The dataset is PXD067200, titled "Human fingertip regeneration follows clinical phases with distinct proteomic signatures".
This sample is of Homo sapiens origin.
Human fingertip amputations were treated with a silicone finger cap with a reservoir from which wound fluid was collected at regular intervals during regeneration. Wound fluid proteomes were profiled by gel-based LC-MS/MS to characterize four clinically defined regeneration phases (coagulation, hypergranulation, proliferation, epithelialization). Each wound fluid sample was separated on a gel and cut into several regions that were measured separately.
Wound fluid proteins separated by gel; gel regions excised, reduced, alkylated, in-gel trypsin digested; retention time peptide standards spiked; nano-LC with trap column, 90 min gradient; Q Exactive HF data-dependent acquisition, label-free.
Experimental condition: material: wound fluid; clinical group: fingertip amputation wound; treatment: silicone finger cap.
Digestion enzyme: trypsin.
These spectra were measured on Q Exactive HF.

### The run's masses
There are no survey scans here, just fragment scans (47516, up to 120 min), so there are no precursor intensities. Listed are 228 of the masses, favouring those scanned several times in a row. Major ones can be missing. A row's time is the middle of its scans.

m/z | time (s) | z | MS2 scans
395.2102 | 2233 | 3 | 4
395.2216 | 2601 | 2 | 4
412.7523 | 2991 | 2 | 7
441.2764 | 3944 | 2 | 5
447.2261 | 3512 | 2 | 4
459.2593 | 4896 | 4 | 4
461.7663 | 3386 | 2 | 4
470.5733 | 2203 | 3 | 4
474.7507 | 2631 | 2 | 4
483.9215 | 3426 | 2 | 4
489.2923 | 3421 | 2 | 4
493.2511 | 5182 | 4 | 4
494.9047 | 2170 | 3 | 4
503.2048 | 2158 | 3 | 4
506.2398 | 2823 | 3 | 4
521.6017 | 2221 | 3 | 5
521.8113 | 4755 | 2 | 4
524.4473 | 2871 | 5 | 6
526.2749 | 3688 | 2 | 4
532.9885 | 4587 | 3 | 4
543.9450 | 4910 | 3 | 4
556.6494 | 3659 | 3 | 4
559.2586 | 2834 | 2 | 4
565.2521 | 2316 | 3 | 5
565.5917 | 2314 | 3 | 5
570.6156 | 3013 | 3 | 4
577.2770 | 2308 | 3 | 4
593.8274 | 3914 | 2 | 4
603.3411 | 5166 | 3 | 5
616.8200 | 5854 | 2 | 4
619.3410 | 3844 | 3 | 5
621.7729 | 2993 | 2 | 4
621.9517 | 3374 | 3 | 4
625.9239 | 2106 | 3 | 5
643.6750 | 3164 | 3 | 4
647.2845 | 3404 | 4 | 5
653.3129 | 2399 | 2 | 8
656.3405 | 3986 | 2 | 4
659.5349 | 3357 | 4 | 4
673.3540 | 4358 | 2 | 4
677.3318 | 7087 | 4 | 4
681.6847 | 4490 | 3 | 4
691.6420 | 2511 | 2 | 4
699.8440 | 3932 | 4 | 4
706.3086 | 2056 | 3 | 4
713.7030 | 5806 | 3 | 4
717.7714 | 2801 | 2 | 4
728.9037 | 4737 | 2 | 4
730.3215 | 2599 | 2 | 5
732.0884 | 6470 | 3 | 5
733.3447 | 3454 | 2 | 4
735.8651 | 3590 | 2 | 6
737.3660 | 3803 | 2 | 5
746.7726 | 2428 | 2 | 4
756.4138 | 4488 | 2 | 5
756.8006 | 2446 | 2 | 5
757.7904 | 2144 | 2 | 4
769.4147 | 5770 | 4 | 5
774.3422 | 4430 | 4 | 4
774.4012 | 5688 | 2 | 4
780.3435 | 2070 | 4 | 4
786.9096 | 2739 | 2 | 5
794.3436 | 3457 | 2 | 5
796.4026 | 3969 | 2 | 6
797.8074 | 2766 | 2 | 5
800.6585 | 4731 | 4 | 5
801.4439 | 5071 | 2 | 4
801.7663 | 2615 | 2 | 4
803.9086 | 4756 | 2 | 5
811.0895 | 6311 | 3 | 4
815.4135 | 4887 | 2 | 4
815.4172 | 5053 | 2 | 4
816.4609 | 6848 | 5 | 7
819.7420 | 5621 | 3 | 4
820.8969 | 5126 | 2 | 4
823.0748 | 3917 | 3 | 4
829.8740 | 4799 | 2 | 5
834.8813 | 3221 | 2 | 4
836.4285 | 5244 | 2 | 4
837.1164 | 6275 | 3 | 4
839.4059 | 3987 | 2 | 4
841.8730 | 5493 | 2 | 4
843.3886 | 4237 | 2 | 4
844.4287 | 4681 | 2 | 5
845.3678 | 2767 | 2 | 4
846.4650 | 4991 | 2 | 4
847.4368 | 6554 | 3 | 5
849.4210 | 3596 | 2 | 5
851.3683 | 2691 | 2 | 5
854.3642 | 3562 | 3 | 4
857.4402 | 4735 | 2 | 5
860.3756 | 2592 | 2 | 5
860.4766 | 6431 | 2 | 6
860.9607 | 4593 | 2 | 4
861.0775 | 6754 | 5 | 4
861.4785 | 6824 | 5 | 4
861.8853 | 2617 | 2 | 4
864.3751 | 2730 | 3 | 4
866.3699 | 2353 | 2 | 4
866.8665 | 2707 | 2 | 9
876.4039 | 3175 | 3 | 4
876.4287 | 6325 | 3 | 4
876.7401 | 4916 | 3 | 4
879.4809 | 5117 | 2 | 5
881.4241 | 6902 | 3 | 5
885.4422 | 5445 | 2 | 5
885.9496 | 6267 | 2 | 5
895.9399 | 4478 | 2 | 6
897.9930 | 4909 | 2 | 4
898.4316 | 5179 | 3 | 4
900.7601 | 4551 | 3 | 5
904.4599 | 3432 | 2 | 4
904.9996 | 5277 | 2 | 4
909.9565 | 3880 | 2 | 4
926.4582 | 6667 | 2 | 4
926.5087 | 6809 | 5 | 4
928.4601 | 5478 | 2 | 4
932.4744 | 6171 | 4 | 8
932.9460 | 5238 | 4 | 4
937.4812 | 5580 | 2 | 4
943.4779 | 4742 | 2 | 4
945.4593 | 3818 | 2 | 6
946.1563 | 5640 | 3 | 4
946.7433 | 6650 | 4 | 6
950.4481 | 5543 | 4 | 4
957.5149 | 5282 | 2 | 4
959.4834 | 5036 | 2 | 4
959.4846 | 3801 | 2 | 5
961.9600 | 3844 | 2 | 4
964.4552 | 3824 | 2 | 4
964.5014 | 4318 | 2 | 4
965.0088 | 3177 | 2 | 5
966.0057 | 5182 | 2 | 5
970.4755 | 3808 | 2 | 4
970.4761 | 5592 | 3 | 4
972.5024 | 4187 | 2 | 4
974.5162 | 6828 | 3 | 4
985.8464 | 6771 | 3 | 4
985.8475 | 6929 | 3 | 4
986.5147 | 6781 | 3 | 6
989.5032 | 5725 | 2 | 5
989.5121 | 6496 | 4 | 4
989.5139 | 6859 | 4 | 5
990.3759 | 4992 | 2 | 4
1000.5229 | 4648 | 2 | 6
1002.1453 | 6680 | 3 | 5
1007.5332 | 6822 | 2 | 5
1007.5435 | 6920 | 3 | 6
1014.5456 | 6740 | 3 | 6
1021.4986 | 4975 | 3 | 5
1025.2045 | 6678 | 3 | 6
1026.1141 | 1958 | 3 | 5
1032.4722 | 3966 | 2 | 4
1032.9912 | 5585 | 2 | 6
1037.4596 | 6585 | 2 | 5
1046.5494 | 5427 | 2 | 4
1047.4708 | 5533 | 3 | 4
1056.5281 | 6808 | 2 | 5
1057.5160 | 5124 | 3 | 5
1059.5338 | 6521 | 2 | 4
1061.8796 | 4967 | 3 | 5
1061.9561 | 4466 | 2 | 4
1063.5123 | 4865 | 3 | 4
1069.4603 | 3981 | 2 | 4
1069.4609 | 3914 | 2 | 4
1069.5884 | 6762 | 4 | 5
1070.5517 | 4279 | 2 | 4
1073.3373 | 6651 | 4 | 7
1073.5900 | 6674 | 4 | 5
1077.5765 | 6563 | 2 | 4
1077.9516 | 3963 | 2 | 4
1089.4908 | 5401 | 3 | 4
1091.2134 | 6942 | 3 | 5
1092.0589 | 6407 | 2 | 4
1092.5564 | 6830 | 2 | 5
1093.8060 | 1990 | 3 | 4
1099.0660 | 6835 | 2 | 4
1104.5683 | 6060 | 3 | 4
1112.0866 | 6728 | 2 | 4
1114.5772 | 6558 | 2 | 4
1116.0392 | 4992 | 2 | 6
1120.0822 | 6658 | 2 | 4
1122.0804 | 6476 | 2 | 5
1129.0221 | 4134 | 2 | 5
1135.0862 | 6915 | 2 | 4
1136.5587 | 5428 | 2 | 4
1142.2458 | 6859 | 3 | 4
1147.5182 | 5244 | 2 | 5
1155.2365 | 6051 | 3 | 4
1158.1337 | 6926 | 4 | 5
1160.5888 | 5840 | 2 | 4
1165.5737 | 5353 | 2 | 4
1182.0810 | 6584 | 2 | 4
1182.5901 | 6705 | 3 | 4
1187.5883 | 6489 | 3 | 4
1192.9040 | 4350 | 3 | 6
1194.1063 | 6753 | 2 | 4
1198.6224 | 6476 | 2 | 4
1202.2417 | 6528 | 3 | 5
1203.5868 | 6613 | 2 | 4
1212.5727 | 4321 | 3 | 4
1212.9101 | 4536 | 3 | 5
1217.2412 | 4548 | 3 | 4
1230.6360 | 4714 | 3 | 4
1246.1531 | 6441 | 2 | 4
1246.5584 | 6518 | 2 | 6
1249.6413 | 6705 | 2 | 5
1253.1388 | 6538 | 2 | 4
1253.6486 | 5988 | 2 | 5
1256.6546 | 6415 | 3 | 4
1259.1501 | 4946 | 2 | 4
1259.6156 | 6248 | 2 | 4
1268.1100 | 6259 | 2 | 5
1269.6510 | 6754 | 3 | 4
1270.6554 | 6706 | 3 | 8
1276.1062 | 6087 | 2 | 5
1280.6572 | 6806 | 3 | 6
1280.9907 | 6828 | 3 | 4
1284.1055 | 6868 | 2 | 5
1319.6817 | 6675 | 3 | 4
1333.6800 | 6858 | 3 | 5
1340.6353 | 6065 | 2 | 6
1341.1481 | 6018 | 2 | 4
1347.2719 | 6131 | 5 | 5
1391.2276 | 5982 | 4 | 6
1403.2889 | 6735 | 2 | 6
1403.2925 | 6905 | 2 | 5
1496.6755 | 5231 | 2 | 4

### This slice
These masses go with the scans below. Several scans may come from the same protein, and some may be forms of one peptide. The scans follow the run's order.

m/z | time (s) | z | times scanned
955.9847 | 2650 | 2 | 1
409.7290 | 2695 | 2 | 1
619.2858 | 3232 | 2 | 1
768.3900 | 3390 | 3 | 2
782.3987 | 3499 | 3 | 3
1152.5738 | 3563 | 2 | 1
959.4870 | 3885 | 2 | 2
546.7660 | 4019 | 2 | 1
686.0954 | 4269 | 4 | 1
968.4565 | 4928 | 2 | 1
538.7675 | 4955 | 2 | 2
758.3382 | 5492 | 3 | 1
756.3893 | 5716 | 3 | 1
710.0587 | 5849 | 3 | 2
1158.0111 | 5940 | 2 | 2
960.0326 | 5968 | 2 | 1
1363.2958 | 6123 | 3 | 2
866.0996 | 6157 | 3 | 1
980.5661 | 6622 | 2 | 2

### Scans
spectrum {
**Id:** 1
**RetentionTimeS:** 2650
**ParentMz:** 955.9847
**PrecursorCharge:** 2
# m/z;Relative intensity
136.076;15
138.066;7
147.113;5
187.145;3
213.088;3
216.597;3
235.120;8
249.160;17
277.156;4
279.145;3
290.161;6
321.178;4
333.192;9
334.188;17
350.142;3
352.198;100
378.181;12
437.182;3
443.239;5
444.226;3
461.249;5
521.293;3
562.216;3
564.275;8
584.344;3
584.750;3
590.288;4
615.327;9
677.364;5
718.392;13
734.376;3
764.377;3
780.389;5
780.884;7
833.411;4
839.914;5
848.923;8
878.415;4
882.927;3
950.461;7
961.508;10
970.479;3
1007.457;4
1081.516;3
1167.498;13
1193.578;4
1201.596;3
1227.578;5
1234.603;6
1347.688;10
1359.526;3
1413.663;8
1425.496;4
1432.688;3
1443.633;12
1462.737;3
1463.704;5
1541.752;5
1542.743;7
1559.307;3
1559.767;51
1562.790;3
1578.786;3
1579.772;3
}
Assigned peaks:
* 147.113 = y1 +K
* 333.192 = y2 +W
* 461.249 = y3 +Q
* 590.288 = y4 +E
* 718.392 = y5 +K
* 833.411 = y6 +D
* 961.508 = y7 +K
* 1234.603 = y10 +GTD
* 1347.688 = y11 +L
* 1462.737 = y12 +D
* 1559.767 = y13 +P
* 780.389 = y13(2+)
* 848.923 = y14(2+) +H
* 352.198 = b3 +TLH
* 564.275 = b5 +PD
* 677.364 = b6 +L
* 734.376 = b7 +G
* 950.461 = b9 +TD
* 1193.578 = b11 +KD
* 1578.786 = b14 +KEQ
* 882.927 = b15(2+) +W
* 443.239 = y3-H2O
* 444.226 = y3-NH3
* 1541.752 = y13-H2O
* 1542.743 = y13-NH3
* 839.914 = y14-H2O(2+)
* 334.188 = b3-H2O
* 1432.688 = b13-H2O
* 780.884 = b14-H2O(2+)
* 187.145 = a2
* 213.088 = internal PD
* 235.120 = internal HP
Candidate sequences:
#1 TLHPDLGTDKDKEQWK [99%]
Source protein: L-lactate dehydrogenase A chain (LDHA, P00338)

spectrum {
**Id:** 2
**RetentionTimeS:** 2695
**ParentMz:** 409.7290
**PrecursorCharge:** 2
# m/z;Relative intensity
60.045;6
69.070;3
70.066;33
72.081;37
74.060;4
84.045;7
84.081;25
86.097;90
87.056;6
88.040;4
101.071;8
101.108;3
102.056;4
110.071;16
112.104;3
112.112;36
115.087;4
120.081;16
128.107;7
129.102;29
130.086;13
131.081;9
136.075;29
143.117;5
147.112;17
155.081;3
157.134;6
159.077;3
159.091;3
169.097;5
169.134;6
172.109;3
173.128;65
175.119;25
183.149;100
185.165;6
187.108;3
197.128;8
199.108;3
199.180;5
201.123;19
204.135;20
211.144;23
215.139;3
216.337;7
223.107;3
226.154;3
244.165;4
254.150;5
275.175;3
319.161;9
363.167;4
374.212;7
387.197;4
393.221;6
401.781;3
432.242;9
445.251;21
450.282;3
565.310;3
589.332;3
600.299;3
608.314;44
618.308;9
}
Assigned peaks:
* 175.119 = y1 +R
* 608.314 = y5
* 211.144 = b2 +(+26)-AL
* 374.212 = b3 +Y
* 445.251 = b4 +A
* 70.066 = a1
* 183.149 = a2
* 363.167 = internal YAQ
* 84.045 = imm Q-NH3
* 86.097 = imm L/I
* 101.071 = imm Q
* 136.075 = imm Y
Candidate sequences:
#1 (+26)-ALYAQAR [75%]
Source protein: Inter-alpha-trypsin inhibitor heavy chain H2 (ITIH2, P19823), if the peptide is right

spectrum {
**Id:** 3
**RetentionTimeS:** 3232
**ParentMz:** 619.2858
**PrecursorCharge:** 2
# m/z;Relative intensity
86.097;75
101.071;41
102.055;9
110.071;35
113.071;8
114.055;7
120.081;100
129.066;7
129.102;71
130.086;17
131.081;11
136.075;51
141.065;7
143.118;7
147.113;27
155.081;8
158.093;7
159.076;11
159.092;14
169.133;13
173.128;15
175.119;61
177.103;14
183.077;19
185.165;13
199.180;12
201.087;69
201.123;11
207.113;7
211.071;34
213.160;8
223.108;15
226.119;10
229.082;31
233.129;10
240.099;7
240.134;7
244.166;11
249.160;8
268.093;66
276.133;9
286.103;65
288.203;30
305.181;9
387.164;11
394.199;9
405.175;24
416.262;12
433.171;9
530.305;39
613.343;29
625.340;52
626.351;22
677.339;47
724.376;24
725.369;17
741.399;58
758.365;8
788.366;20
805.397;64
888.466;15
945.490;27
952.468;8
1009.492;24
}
Assigned peaks: nothing assigned
Candidate sequences: no confident match

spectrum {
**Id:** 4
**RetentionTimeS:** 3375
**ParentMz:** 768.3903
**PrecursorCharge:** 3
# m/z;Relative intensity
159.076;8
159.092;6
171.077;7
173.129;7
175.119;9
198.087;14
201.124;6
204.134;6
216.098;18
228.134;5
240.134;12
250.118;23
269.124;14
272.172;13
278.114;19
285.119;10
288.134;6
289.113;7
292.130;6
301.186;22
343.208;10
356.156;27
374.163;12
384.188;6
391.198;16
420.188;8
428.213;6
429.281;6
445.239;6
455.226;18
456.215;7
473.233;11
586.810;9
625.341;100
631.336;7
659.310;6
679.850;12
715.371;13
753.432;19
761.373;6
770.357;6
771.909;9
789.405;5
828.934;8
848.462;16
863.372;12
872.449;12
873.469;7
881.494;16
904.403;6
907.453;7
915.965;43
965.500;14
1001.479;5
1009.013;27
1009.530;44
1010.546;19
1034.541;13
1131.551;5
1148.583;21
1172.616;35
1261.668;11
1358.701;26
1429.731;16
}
Assigned peaks:
* 175.119 = y1 +R
* 272.172 = y2 +P
* 343.208 = y3 +A
* 625.341 = y6 +PGQ
* 753.432 = y7 +K
* 881.494 = y8 +Q
* 1172.616 = y10 +YQ
* 586.810 = y10(2+)
* 1358.701 = y11 +W
* 679.850 = y11(2+)
* 1429.731 = y12 +A
* 715.371 = y12(2+)
* 771.909 = y13(2+) +L
* 828.934 = y14(2+) +N
* 872.449 = y15(2+) +S
* 915.965 = y16(2+) +S
* 965.500 = y17(2+) +V
* 1009.013 = y18(2+) +S
* 159.076 = b2 +AS
* 374.163 = b4 +QS
* 473.233 = b5 +V
* 1131.551 = b11
* 907.453 = y16-NH3(2+)
* 269.124 = b3-H2O
* 356.156 = b4-H2O
* 455.226 = b5-H2O
* 445.239 = a5
* 198.087 = internal SQ-H2O
* 216.098 = internal SQ
* 228.134 = internal NL
* 289.113 = internal SSN
* 292.130 = internal YQ
* 420.188 = internal YQQ
* 159.092 = imm W
Candidate sequences:
#1 ASQSVSSNLAWYQQKPGQAPR [99%]
Source protein: Immunoglobulin kappa variable 3D-15 (IGKV3D-15, A0A087WSY6) (or a close relative)

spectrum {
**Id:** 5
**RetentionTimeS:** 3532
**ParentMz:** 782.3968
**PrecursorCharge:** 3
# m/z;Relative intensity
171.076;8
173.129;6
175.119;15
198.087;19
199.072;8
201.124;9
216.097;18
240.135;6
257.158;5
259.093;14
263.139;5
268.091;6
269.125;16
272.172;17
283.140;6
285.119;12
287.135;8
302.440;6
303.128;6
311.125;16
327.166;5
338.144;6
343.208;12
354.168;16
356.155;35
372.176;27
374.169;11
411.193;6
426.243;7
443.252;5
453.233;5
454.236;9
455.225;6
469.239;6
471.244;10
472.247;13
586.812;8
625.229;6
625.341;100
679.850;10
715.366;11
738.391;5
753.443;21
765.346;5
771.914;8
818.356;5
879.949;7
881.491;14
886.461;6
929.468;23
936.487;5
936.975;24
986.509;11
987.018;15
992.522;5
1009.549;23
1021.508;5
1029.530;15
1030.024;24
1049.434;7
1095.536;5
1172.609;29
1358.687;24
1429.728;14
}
Assigned peaks: nothing assigned
Candidate sequences: no confident match

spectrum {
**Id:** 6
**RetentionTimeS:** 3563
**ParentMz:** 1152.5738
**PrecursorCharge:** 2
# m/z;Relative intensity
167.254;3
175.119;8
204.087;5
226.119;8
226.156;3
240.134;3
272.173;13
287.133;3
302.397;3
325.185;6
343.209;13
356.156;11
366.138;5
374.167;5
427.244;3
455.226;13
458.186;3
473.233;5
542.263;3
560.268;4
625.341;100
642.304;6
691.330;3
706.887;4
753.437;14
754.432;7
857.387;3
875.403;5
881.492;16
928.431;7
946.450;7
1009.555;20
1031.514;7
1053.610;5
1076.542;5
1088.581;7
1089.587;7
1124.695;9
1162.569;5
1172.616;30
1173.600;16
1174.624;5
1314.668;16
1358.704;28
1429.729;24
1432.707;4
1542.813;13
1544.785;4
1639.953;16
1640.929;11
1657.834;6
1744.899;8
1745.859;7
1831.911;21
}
Compared with scan 4, the neutral mass is about 0.98 Da heavier. The peaks in common include that scan's y2, y3, y6, y7, y8, y10, y11 and y12.
Assigned peaks:
* 175.119 = y1 +R
* 272.173 = y2 +P
* 343.209 = y3 +A
* 625.341 = y6 +PGQ
* 753.437 = y7 +K
* 881.492 = y8 +Q
* 1009.555 = y9 +Q
* 1172.616 = y10 +Y
* 1358.704 = y11 +W
* 1429.729 = y12 +A
* 1542.813 = y13 +L
* 1657.834 = y14 +N(deam)
* 1744.899 = y15 +S
* 1831.911 = y16 +S
* 287.133 = b3 +ASQ
* 374.167 = b4 +S
* 473.233 = b5 +V
* 560.268 = b6 +S
* 875.403 = b9 +SN(deam)L
* 946.450 = b10 +A
* 356.156 = b4-H2O
* 455.226 = b5-H2O
* 542.263 = b6-H2O
* 857.387 = b9-H2O
* 928.431 = b10-H2O
* 226.156 = internal KP
Candidate sequences:
#1 ASQSVSSN(deam)LAWYQQKPGQAPR [99%]
Source protein: Immunoglobulin kappa variable 3D-15 (IGKV3D-15, A0A087WSY6) (or a close relative)

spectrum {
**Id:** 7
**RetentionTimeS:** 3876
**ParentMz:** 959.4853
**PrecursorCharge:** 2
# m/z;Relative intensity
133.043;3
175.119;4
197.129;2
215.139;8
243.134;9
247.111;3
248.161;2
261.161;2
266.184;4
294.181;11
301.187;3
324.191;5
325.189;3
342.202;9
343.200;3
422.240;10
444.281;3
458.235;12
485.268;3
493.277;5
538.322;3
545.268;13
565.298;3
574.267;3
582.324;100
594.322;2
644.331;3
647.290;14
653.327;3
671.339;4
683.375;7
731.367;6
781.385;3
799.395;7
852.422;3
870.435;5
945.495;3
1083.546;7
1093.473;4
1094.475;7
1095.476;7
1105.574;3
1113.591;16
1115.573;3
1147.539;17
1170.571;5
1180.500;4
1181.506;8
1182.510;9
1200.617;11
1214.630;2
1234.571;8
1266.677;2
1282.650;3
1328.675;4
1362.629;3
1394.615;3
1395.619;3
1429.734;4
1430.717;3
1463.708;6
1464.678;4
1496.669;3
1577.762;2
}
Assigned peaks:
* 175.119 = y1 +R
* 458.235 = y4 +PGE
* 545.268 = y5 +S
* 644.331 = y6 +V
* 731.367 = y7 +S
* 945.495 = y9 +TL
* 1113.591 = y11 +PA
* 1200.617 = y12 +S
* 1328.675 = y13 +Q
* 1429.734 = y14 +T
* 243.134 = b2 +EI
* 342.202 = b3 +V
* 324.191 = b3-H2O
* 1170.571 = b11-NH3
* 215.139 = a2
Candidate sequences:
#1 EIVM(ox)TQSPATLSVSPGER [99%]
Source protein: Immunoglobulin kappa variable 3D-15 (IGKV3D-15, A0A087WSY6) (or a close relative)

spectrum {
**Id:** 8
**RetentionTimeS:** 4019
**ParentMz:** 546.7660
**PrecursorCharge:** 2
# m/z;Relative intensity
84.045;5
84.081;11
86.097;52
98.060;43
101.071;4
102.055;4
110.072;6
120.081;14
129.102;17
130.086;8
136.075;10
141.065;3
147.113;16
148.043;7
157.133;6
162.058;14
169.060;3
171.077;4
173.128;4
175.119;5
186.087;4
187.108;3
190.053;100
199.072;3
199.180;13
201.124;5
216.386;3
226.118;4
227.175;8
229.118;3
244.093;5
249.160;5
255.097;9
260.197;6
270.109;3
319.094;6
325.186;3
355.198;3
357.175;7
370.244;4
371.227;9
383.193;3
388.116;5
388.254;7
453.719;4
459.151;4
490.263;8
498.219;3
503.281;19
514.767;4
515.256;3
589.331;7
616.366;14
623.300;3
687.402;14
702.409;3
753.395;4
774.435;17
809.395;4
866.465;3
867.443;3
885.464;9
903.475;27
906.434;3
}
Assigned peaks:
* 147.113 = y1 +K
* 260.197 = y2 +L
* 388.254 = y3 +Q
* 503.281 = y4 +D
* 616.366 = y5 +L
* 687.402 = y6 +A
* 774.435 = y7 +S
* 903.475 = y8 +E
* 190.053 = b1 +(ac)-M(ox)
* 319.094 = b2 +E
* 129.102 = y1-H2O
* 130.086 = y1-NH3
* 370.244 = y3-H2O
* 371.227 = y3-NH3
* 885.464 = y8-H2O
* 255.097 = b2-CH4SO
* 388.116 = b3-H2O
* 459.151 = b4-H2O
* 162.058 = a1
* 514.767 = precursor-CH4SO(2+)
* 201.124 = internal LD-CO
* 229.118 = internal LD
* 244.093 = internal DQ
* 357.175 = internal LDQ
* 84.045 = imm E-H2O
* 84.081 = imm K-NH3
* 86.097 = imm L/I
* 101.071 = imm Q
* 102.055 = imm E
Candidate sequences:
#1 (ac)-M(ox)ESALDQLK [90%]
Source protein: Transaldolase (TALDO1, P37837)

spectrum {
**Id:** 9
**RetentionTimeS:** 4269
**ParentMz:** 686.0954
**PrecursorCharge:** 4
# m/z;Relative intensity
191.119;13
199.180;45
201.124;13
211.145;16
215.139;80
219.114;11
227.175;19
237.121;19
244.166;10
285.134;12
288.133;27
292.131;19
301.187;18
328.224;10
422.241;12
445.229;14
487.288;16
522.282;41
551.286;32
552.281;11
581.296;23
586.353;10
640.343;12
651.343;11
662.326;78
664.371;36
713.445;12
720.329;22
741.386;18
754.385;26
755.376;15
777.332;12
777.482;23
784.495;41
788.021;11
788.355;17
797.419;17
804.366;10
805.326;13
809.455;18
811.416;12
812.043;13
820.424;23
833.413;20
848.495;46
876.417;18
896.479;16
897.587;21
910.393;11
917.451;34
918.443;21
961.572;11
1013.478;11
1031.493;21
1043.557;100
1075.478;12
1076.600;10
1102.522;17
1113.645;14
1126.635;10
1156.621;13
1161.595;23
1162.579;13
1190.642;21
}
Assigned peaks:
* 422.241 = y3 +M(ox)KK
* 551.286 = y4 +E
* 664.371 = y5 +I
* 848.495 = y7 +AL
* 961.572 = y8 +I
* 1076.600 = y9 +D
* 1190.642 = y10 +N
* 741.386 = y12(2+) +YQ
* 820.424 = y14(2+) +GT
* 227.175 = b2 +II
* 640.343 = b5 +FHE
* 754.385 = b6 +N
* 917.451 = b7 +Y
* 1031.493 = b8 +N
* 1102.522 = b9 +A
* 487.288 = y4-CH4SO
* 784.495 = y7-CH4SO
* 651.343 = y11-NH3(2+)
* 811.416 = y14-H2O(2+)
* 1013.478 = b8-H2O
* 199.180 = a2
Candidate sequences:
#1 IIFHENYNAGTYQNDIALIEM(ox)KK [99%]
Source protein: Complement factor I (CFI, P05156)

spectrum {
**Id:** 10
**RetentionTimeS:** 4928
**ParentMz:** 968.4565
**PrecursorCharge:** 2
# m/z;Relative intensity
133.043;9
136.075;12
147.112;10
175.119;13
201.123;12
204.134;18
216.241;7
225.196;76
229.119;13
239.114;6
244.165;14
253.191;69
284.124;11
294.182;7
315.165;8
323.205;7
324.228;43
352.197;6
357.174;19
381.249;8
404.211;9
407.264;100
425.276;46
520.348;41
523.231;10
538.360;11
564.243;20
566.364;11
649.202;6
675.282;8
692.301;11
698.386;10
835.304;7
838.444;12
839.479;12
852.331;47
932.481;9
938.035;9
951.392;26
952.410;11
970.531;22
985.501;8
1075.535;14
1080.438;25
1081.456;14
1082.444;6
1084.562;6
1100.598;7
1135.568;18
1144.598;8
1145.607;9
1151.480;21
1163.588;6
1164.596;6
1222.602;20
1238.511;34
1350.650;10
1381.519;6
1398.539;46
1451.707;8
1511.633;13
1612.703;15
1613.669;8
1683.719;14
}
Assigned peaks:
* 147.112 = y1 +K
* 204.134 = y2 +G
* 404.211 = y4 +AE
* 564.243 = y5 +C(cam)
* 692.301 = y6 +Q
* 852.331 = y7 +C(cam)
* 951.392 = y8 +V
* 1080.438 = y9 +E
* 1151.480 = y10 +A
* 1238.511 = y11 +S
* 1398.539 = y12 +C(cam)
* 1511.633 = y13 +L
* 1683.719 = y15 +AT
* 253.191 = b2 +(+26)-LL
* 324.228 = b3 +A
* 425.276 = b4 +T
* 538.360 = b5 +L
* 698.386 = b6 +C(cam)
* 985.501 = b9 +SAE
* 1084.562 = b10 +V
* 315.165 = y3-H2O
* 675.282 = y6-NH3
* 835.304 = y7-NH3
* 1381.519 = y12-NH3
* 407.264 = b4-H2O
* 520.348 = b5-H2O
* 838.444 = b8-H2O
* 225.196 = a2
* 201.123 = internal EV-CO
* 229.119 = internal EV
* 133.043 = imm C(cam)
Candidate sequences:
#1 (+26)-LLATLC(cam)SAEVC(cam)QC(cam)AEGK [90%]
Source protein: Complement C4-B (C4B, P0C0L5) (or a close relative)

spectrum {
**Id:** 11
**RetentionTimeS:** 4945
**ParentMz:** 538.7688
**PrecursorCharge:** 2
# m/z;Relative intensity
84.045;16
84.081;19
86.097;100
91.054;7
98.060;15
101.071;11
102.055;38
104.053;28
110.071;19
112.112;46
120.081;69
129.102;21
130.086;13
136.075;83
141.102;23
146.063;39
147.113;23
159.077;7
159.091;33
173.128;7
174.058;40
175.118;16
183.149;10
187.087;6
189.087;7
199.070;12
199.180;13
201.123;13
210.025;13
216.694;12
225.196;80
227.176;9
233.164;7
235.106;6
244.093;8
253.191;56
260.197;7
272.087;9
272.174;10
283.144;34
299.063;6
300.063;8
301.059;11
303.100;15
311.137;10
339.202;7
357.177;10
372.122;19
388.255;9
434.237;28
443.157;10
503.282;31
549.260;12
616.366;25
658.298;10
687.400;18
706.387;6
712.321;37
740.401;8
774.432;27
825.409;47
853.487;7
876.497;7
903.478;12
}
Relative to scan 8, the neutral mass is about 15.99 Da lighter. The peaks in common include scan 8's y1, y2, y3, y4, y5, y6, y7 and y8. Moved by the same mass: that scan's b1 to 174.058, b2 to 303.100.
Assigned peaks:
* 147.113 = y1 +K
* 260.197 = y2 +L
* 388.255 = y3 +Q
* 503.282 = y4 +D
* 616.366 = y5 +L
* 687.400 = y6 +A
* 774.432 = y7 +S
* 903.478 = y8 +E
* 174.058 = b1 +(ac)-M
* 303.100 = b2 +E
* 129.102 = y1-H2O
* 130.086 = y1-NH3
* 372.122 = b3-H2O
* 443.157 = b4-H2O
* 146.063 = a1
* 357.177 = internal LDQ
* 84.045 = imm E-H2O
* 84.081 = imm K-NH3
* 86.097 = imm L/I
* 101.071 = imm Q
* 102.055 = imm E
* 104.053 = imm M
Candidate sequences:
#1 (ac)-MESALDQLK [90%]
Source protein: Transaldolase (TALDO1, P37837)

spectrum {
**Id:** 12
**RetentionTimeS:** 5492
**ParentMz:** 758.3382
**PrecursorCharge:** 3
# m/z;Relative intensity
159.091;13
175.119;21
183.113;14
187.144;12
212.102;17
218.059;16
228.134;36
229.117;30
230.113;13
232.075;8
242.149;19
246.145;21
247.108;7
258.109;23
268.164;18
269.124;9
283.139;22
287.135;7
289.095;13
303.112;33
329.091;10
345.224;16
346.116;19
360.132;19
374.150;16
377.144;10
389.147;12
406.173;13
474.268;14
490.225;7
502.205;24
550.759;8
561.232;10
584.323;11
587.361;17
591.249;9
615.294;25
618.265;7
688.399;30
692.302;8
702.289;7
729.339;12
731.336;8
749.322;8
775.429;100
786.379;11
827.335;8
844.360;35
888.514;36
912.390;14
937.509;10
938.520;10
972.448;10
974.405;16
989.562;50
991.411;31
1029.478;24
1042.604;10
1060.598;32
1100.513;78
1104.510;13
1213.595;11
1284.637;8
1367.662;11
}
Assigned peaks:
* 246.145 = y2 +QV
* 406.173 = y3 +C(cam)
* 591.249 = y5 +QG
* 692.302 = y6 +T
* 749.322 = y7 +G
* 912.390 = y8 +Y
* 303.112 = b3 +AAC(cam)
* 374.150 = b4 +A
* 502.205 = b5 +Q
* 615.294 = b6 +L
* 729.339 = b7 +N
* 844.360 = b8 +D
* 991.411 = b9 +F
* 1104.510 = b10 +L
* 228.134 = y2-H2O
* 229.117 = y2-NH3
* 389.147 = y3-NH3
* 827.335 = b8-NH3
* 974.405 = b9-NH3
* 269.124 = internal GTQ-H2O
* 287.135 = internal GTQ
* 346.116 = internal QGC(cam)
* 360.132 = internal C(cam)AQ
* 377.144 = internal NDF
* 490.225 = internal LNDF
Candidate sequences:
#1 AAC(cam)AQLNDFLQEYGTQGC(cam)QV [99%]
Source protein: Complement C4-B (C4B, P0C0L5) (or a close relative)
Further peaks fit a co-eluting peptide: FVTHVSDWGALATISTLEAVR (3+, m/z 758.40): y1 175.119, y3 345.224, y4 474.268, y6 688.399, y7 775.429, b7 786.379, y8 888.514, y9 989.562, b9 1029.478, y10 1060.598, b10 1100.513, b11 1213.595, b12 1284.637

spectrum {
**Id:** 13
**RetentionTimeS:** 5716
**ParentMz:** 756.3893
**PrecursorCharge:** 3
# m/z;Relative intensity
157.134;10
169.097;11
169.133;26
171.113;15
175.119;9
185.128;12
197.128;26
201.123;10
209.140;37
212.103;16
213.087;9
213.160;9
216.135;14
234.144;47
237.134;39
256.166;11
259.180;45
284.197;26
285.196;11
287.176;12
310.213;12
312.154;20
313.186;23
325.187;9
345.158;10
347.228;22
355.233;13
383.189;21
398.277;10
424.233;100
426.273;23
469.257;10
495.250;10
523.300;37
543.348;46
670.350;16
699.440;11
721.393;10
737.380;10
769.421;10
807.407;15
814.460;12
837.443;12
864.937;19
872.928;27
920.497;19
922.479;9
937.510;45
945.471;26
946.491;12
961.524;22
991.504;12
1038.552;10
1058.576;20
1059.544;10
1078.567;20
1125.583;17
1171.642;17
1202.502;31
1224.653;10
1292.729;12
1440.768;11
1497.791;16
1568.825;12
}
Assigned peaks:
* 234.144 = y2 +SK
* 347.228 = y3 +I
* 543.348 = y5 +PV
* 699.440 = y7 +GV
* 814.460 = y8 +D
* 961.524 = y9 +F
* 872.928 = y16(2+)
* 287.176 = b2 +(+26)-FL
* 424.233 = b3 +H
* 523.300 = b4 +V
* 216.135 = y2-H2O
* 259.180 = a2
* 310.213 = internal PVI
* 312.154 = internal VPD
Candidate sequences:
#1 (+26)-FLHVPDTFEGHFDGVPVISK [40%]
Source protein: Inter-alpha-trypsin inhibitor heavy chain H2 (ITIH2, P19823), if the peptide is right

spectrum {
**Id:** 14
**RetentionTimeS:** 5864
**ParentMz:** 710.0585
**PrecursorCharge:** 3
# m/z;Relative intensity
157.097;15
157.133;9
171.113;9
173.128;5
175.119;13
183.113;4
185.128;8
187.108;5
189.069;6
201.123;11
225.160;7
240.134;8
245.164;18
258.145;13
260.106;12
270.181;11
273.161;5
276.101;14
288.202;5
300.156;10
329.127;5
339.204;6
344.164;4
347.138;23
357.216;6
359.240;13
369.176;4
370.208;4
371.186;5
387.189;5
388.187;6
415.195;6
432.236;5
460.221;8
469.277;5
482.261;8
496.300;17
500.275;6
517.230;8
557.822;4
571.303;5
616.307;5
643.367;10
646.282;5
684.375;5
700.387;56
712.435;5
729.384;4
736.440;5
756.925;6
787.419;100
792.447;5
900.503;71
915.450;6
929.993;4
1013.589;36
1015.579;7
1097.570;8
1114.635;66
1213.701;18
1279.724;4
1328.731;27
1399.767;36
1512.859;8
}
Assigned peaks:
* 175.119 = y1 +R
* 288.202 = y2 +L
* 359.240 = y3 +A
* 496.300 = y4 +H
* 643.367 = y5 +F
* 700.387 = y6 +G
* 787.419 = y7 +S
* 900.503 = y8 +L
* 1013.589 = y9 +L
* 1114.635 = y10 +T
* 557.822 = y10(2+)
* 1213.701 = y11 +V
* 1328.731 = y12 +D
* 1399.767 = y13 +A
* 1512.859 = y14 +I
* 756.925 = y14(2+)
* 792.447 = y15(2+) +A
* 929.993 = y18(2+) +SGM
* 157.097 = b2 +VG
* 270.181 = b3 +L
* 357.216 = b4 +S
* 616.307 = b7 +GMA
* 915.450 = b10 +IAD
* 339.204 = b4-H2O
* 1097.570 = b12-H2O
* 157.133 = internal AI-CO
* 171.113 = internal GL
* 173.128 = internal LS-CO
* 183.113 = internal LS-H2O
* 185.128 = internal AI
* 189.069 = internal GM
* 201.123 = internal LS
* 240.134 = internal GLS-H2O
* 258.145 = internal GLS
* 260.106 = internal GMA
* 276.101 = internal SGM
* 300.156 = internal IAD
* 347.138 = internal SGMA
* 387.189 = internal ADVT
Candidate sequences:
#1 VGLSGMAIADVTLLSGFHALR [99%]
Source protein: Complement C4-B (C4B, P0C0L5) (or a close relative)

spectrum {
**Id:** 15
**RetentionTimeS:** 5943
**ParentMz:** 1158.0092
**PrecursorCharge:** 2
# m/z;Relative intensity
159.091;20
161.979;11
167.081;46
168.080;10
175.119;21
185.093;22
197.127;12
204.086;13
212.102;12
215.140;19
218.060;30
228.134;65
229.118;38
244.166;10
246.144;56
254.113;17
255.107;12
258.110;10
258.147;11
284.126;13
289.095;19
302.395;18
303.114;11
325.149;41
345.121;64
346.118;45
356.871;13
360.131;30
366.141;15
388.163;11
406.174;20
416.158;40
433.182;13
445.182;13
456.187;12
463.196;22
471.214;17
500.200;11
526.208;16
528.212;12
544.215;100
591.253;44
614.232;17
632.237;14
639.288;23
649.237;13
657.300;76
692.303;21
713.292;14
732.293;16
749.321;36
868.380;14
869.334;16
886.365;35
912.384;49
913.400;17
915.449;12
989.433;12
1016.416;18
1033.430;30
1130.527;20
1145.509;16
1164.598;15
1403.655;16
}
Relative to scan 12, this peptide measures about 42.01 Da heavier. Shared peaks include that scan's y2, y3, y5, y6, y7 and y8. Shifted by that mass: that scan's b3 to 345.121, b4 to 416.158, b5 to 544.215, b6 to 657.300, b8 to 886.365.
Assigned peaks:
* 246.144 = y2 +QV
* 406.174 = y3 +C(cam)
* 463.196 = y4 +G
* 591.253 = y5 +Q
* 692.303 = y6 +T
* 749.321 = y7 +G
* 912.384 = y8 +Y
* 185.093 = b2 +(ac)-AA
* 345.121 = b3 +C(cam)
* 416.158 = b4 +A
* 544.215 = b5 +Q
* 657.300 = b6 +L
* 886.365 = b8 +ND
* 1033.430 = b9 +F
* 228.134 = y2-H2O
* 229.118 = y2-NH3
* 388.163 = y3-H2O
* 445.182 = y4-H2O
* 732.293 = y7-NH3
* 167.081 = b2-H2O
* 526.208 = b5-H2O
* 639.288 = b6-H2O
* 869.334 = b8-NH3
* 1016.416 = b9-NH3
* 218.060 = internal GC(cam)
* 289.095 = internal C(cam)Q
* 346.118 = internal QGC(cam)
* 360.131 = internal C(cam)AQ
* 471.214 = internal QLND
Candidate sequences:
#1 (ac)-AAC(cam)AQLNDFLQEYGTQGC(cam)QV [85%]
Source protein: Complement C4-B (C4B, P0C0L5) (or a close relative)

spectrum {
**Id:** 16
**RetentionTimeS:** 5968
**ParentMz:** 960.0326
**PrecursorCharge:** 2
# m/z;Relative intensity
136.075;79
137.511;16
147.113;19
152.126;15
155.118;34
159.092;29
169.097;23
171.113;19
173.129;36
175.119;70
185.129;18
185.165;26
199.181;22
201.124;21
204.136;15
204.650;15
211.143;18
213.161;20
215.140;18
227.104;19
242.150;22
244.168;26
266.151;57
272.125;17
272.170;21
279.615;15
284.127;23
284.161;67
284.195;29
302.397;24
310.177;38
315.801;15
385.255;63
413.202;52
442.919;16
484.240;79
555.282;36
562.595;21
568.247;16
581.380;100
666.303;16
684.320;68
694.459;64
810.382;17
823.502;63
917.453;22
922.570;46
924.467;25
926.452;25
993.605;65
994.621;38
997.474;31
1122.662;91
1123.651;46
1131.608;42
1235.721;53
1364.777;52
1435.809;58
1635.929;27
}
Assigned peaks:
* 175.119 = y1 +R
* 385.255 = y3 +PI
* 581.380 = y5 +PV
* 694.459 = y6 +L
* 823.502 = y7 +E
* 922.570 = y8 +V
* 993.605 = y9 +A
* 1122.662 = y10 +E
* 1235.721 = y11 +L
* 1364.777 = y12 +E
* 1435.809 = y13 +A
* 284.161 = b2 +(ac)-LQ
* 413.202 = b3 +E
* 484.240 = b4 +A
* 555.282 = b5 +A
* 684.320 = b6 +E
* 926.452 = b8 +LE
* 997.474 = b9 +A
* 266.151 = b2-H2O
* 666.303 = b6-H2O
* 171.113 = internal AV
* 211.143 = internal LP
* 272.125 = internal EAA
Candidate sequences:
#1 (ac)-LQEAAELEAVELPVPIR [85%]
Source protein: Band 3 anion transport protein (SLC4A1, P02730)

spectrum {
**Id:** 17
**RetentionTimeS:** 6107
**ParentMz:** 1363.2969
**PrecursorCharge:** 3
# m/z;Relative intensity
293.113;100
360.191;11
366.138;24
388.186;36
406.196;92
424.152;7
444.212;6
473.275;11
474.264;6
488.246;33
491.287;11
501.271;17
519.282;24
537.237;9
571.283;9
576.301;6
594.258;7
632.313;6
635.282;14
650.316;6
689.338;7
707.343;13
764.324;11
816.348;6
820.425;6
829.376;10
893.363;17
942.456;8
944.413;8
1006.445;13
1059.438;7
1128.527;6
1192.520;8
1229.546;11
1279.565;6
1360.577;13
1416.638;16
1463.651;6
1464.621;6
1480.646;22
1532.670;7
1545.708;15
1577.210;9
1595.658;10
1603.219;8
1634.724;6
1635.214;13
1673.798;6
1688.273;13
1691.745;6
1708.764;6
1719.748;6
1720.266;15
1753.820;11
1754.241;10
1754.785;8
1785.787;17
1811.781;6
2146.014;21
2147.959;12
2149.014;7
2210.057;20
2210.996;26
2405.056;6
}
Assigned peaks:
* 488.246 = y4
* 635.282 = y5 +M(ox)
* 764.324 = y6 +E
* 893.363 = y7 +E
* 1006.445 = y8 +I
* 1192.520 = y9 +W
* 1279.565 = y10 +S
* 1480.646 = y12 +SN
* 1595.658 = y13 +D
* 1708.764 = y14 +L
* 1577.210 = y27(2+)
* 1634.724 = y28(2+) +D
* 293.113 = b2 +EY
* 406.196 = b3 +L
* 519.282 = b4 +I
* 650.316 = b5 +M
* 707.343 = b6 +G
* 820.425 = b7 +L
* 571.283 = y5-CH4SO
* 942.456 = y8-CH4SO
* 1128.527 = y9-CH4SO
* 1416.638 = y12-CH4SO
* 2146.014 = y18-CH4SO
* 388.186 = b3-H2O
* 501.271 = b4-H2O
* 632.313 = b5-H2O
* 689.338 = b6-H2O
* 491.287 = a4
* 1635.214 = y28(2+) M+1
Candidate sequences:
#1 EYLIMGLDGATYDLEGHPQYLLDSNSWIEEM(ox)PSER [99%]
Source protein: Complement C4-B (C4B, P0C0L5) (or a close relative)

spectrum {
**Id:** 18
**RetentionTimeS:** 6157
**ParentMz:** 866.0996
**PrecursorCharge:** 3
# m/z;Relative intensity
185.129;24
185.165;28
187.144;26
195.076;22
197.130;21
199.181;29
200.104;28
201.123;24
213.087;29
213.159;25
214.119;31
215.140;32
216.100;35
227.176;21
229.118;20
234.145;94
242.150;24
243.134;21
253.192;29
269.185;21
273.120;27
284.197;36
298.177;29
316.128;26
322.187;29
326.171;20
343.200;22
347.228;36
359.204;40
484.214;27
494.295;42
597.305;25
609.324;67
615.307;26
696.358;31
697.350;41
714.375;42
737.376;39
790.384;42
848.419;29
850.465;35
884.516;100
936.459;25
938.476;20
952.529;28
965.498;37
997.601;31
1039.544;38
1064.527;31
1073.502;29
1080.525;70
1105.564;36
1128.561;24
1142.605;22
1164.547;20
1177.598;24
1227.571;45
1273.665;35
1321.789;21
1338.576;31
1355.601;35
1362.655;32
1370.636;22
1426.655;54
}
Assigned peaks:
* 234.145 = y2 +SK
* 347.228 = y3 +L
* 494.295 = y4 +F
* 609.324 = y5 +D
* 737.376 = y6 +Q
* 850.465 = y7 +L
* 965.498 = y8 +D
* 1080.525 = y9 +D
* 1227.571 = y10 +M(ox)
* 1355.601 = y11 +Q
* 1426.655 = y12 +A
* 273.120 = b3 +SAN
* 615.307 = b6 +TQL
* 714.375 = b7 +V
* 1338.576 = y11-NH3
* 1362.655 = y12-CH4SO
* 484.214 = b5-H2O
* 597.305 = b6-H2O
* 696.358 = b7-H2O
* 697.350 = b7-NH3
* 938.476 = b9-H2O
* 1039.544 = b10-H2O
* 185.129 = internal LA
* 185.165 = internal LV-CO
* 187.144 = internal TL-CO
* 197.130 = internal TL-H2O
* 200.104 = internal AQ
* 201.123 = internal LS
* 213.159 = internal LV
* 215.140 = internal TL
* 216.100 = internal NT
* 229.118 = internal DL
* 242.150 = internal QL
* 243.134 = internal LE
Candidate sequences:
#1 SANTQLVLETLAQM(ox)DDLQDFLSK [99%]
Source protein: Inter-alpha-trypsin inhibitor heavy chain H2 (ITIH2, P19823)

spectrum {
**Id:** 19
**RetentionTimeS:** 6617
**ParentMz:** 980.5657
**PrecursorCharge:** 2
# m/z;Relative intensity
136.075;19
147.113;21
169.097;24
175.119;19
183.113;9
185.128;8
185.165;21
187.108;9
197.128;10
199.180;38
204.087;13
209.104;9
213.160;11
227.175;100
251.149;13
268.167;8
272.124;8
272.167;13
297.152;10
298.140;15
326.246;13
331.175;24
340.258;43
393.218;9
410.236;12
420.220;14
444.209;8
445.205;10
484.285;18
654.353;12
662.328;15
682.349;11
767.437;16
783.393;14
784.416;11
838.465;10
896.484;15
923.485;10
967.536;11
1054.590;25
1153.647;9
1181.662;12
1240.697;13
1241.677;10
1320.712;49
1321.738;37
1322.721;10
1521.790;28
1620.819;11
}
Assigned peaks:
* 147.113 = y1 +K
* 420.220 = y3 +AW(ox)
* 682.349 = y5 +YV
* 783.393 = y6 +T
* 896.484 = y7 +L
* 1320.712 = y11
* 1521.790 = y13 +SN
* 227.175 = b2 +LL
* 340.258 = b3 +I
* 331.175 = y2-H2O
* 199.180 = a2
* 169.097 = internal VS-H2O
* 185.165 = internal IV-CO
* 187.108 = internal VS
* 197.128 = internal PV
* 213.160 = internal IV
* 136.075 = imm Y
Candidate sequences:
#1 LLIVSNPVDILTYVAW(ox)K [70%]
Source protein: L-lactate dehydrogenase A chain (LDHA, P00338) (or a close relative), if the peptide is right

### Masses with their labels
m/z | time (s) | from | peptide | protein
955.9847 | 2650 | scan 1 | TLHPDLGTDKDKEQWK | LDHA
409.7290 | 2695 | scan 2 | (+26)-ALYAQAR (uncertain) | ITIH2, if the peptide is right
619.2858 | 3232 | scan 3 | unknown | -
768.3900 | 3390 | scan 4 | ASQSVSSNLAWYQQKPGQAPR | IGKV3D-15 (or a close relative)
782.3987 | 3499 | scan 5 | unknown | -
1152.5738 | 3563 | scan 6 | ASQSVSSN(deam)LAWYQQKPGQAPR | IGKV3D-15 (or a close relative)
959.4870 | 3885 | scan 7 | EIVM(ox)TQSPATLSVSPGER | IGKV3D-15 (or a close relative)
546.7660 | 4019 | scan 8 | (ac)-M(ox)ESALDQLK | TALDO1
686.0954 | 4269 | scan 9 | IIFHENYNAGTYQNDIALIEM(ox)KK | CFI
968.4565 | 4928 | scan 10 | (+26)-LLATLC(cam)SAEVC(cam)QC(cam)AEGK | C4B (or a close relative)
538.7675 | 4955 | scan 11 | (ac)-MESALDQLK | TALDO1
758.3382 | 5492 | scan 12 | AAC(cam)AQLNDFLQEYGTQGC(cam)QV | C4B (or a close relative)
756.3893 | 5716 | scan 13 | (+26)-FLHVPDTFEGHFDGVPVISK (only a guess) | ITIH2, if the peptide is right
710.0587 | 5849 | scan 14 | VGLSGMAIADVTLLSGFHALR | C4B (or a close relative)
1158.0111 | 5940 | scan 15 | (ac)-AAC(cam)AQLNDFLQEYGTQGC(cam)QV | C4B (or a close relative)
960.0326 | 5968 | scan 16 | (ac)-LQEAAELEAVELPVPIR | SLC4A1
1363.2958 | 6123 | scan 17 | EYLIMGLDGATYDLEGHPQYLLDSNSWIEEM(ox)PSER | C4B (or a close relative)
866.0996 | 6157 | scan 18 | SANTQLVLETLAQM(ox)DDLQDFLSK | ITIH2
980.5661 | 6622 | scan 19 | LLIVSNPVDILTYVAW(ox)K (uncertain) | LDHA (or a close relative), if the peptide is right

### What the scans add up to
- Scans 4, 6 and 7: 2 peptides of Immunoglobulin kappa variable 3D-15 (IGKV3D-15, A0A087WSY6). These scans cover residues 21-38 and 45-65 of its 115 residues. Each could also come from a close relative.
- Scans 10, 12, 14, 15 and 17: 4 peptides of Complement C4-B (C4B, P0C0L5). These scans cover residues 1478-1498, 1578-1594, 1682-1716 and 1725-1744 of its 1744 residues. Each could also come from a close relative.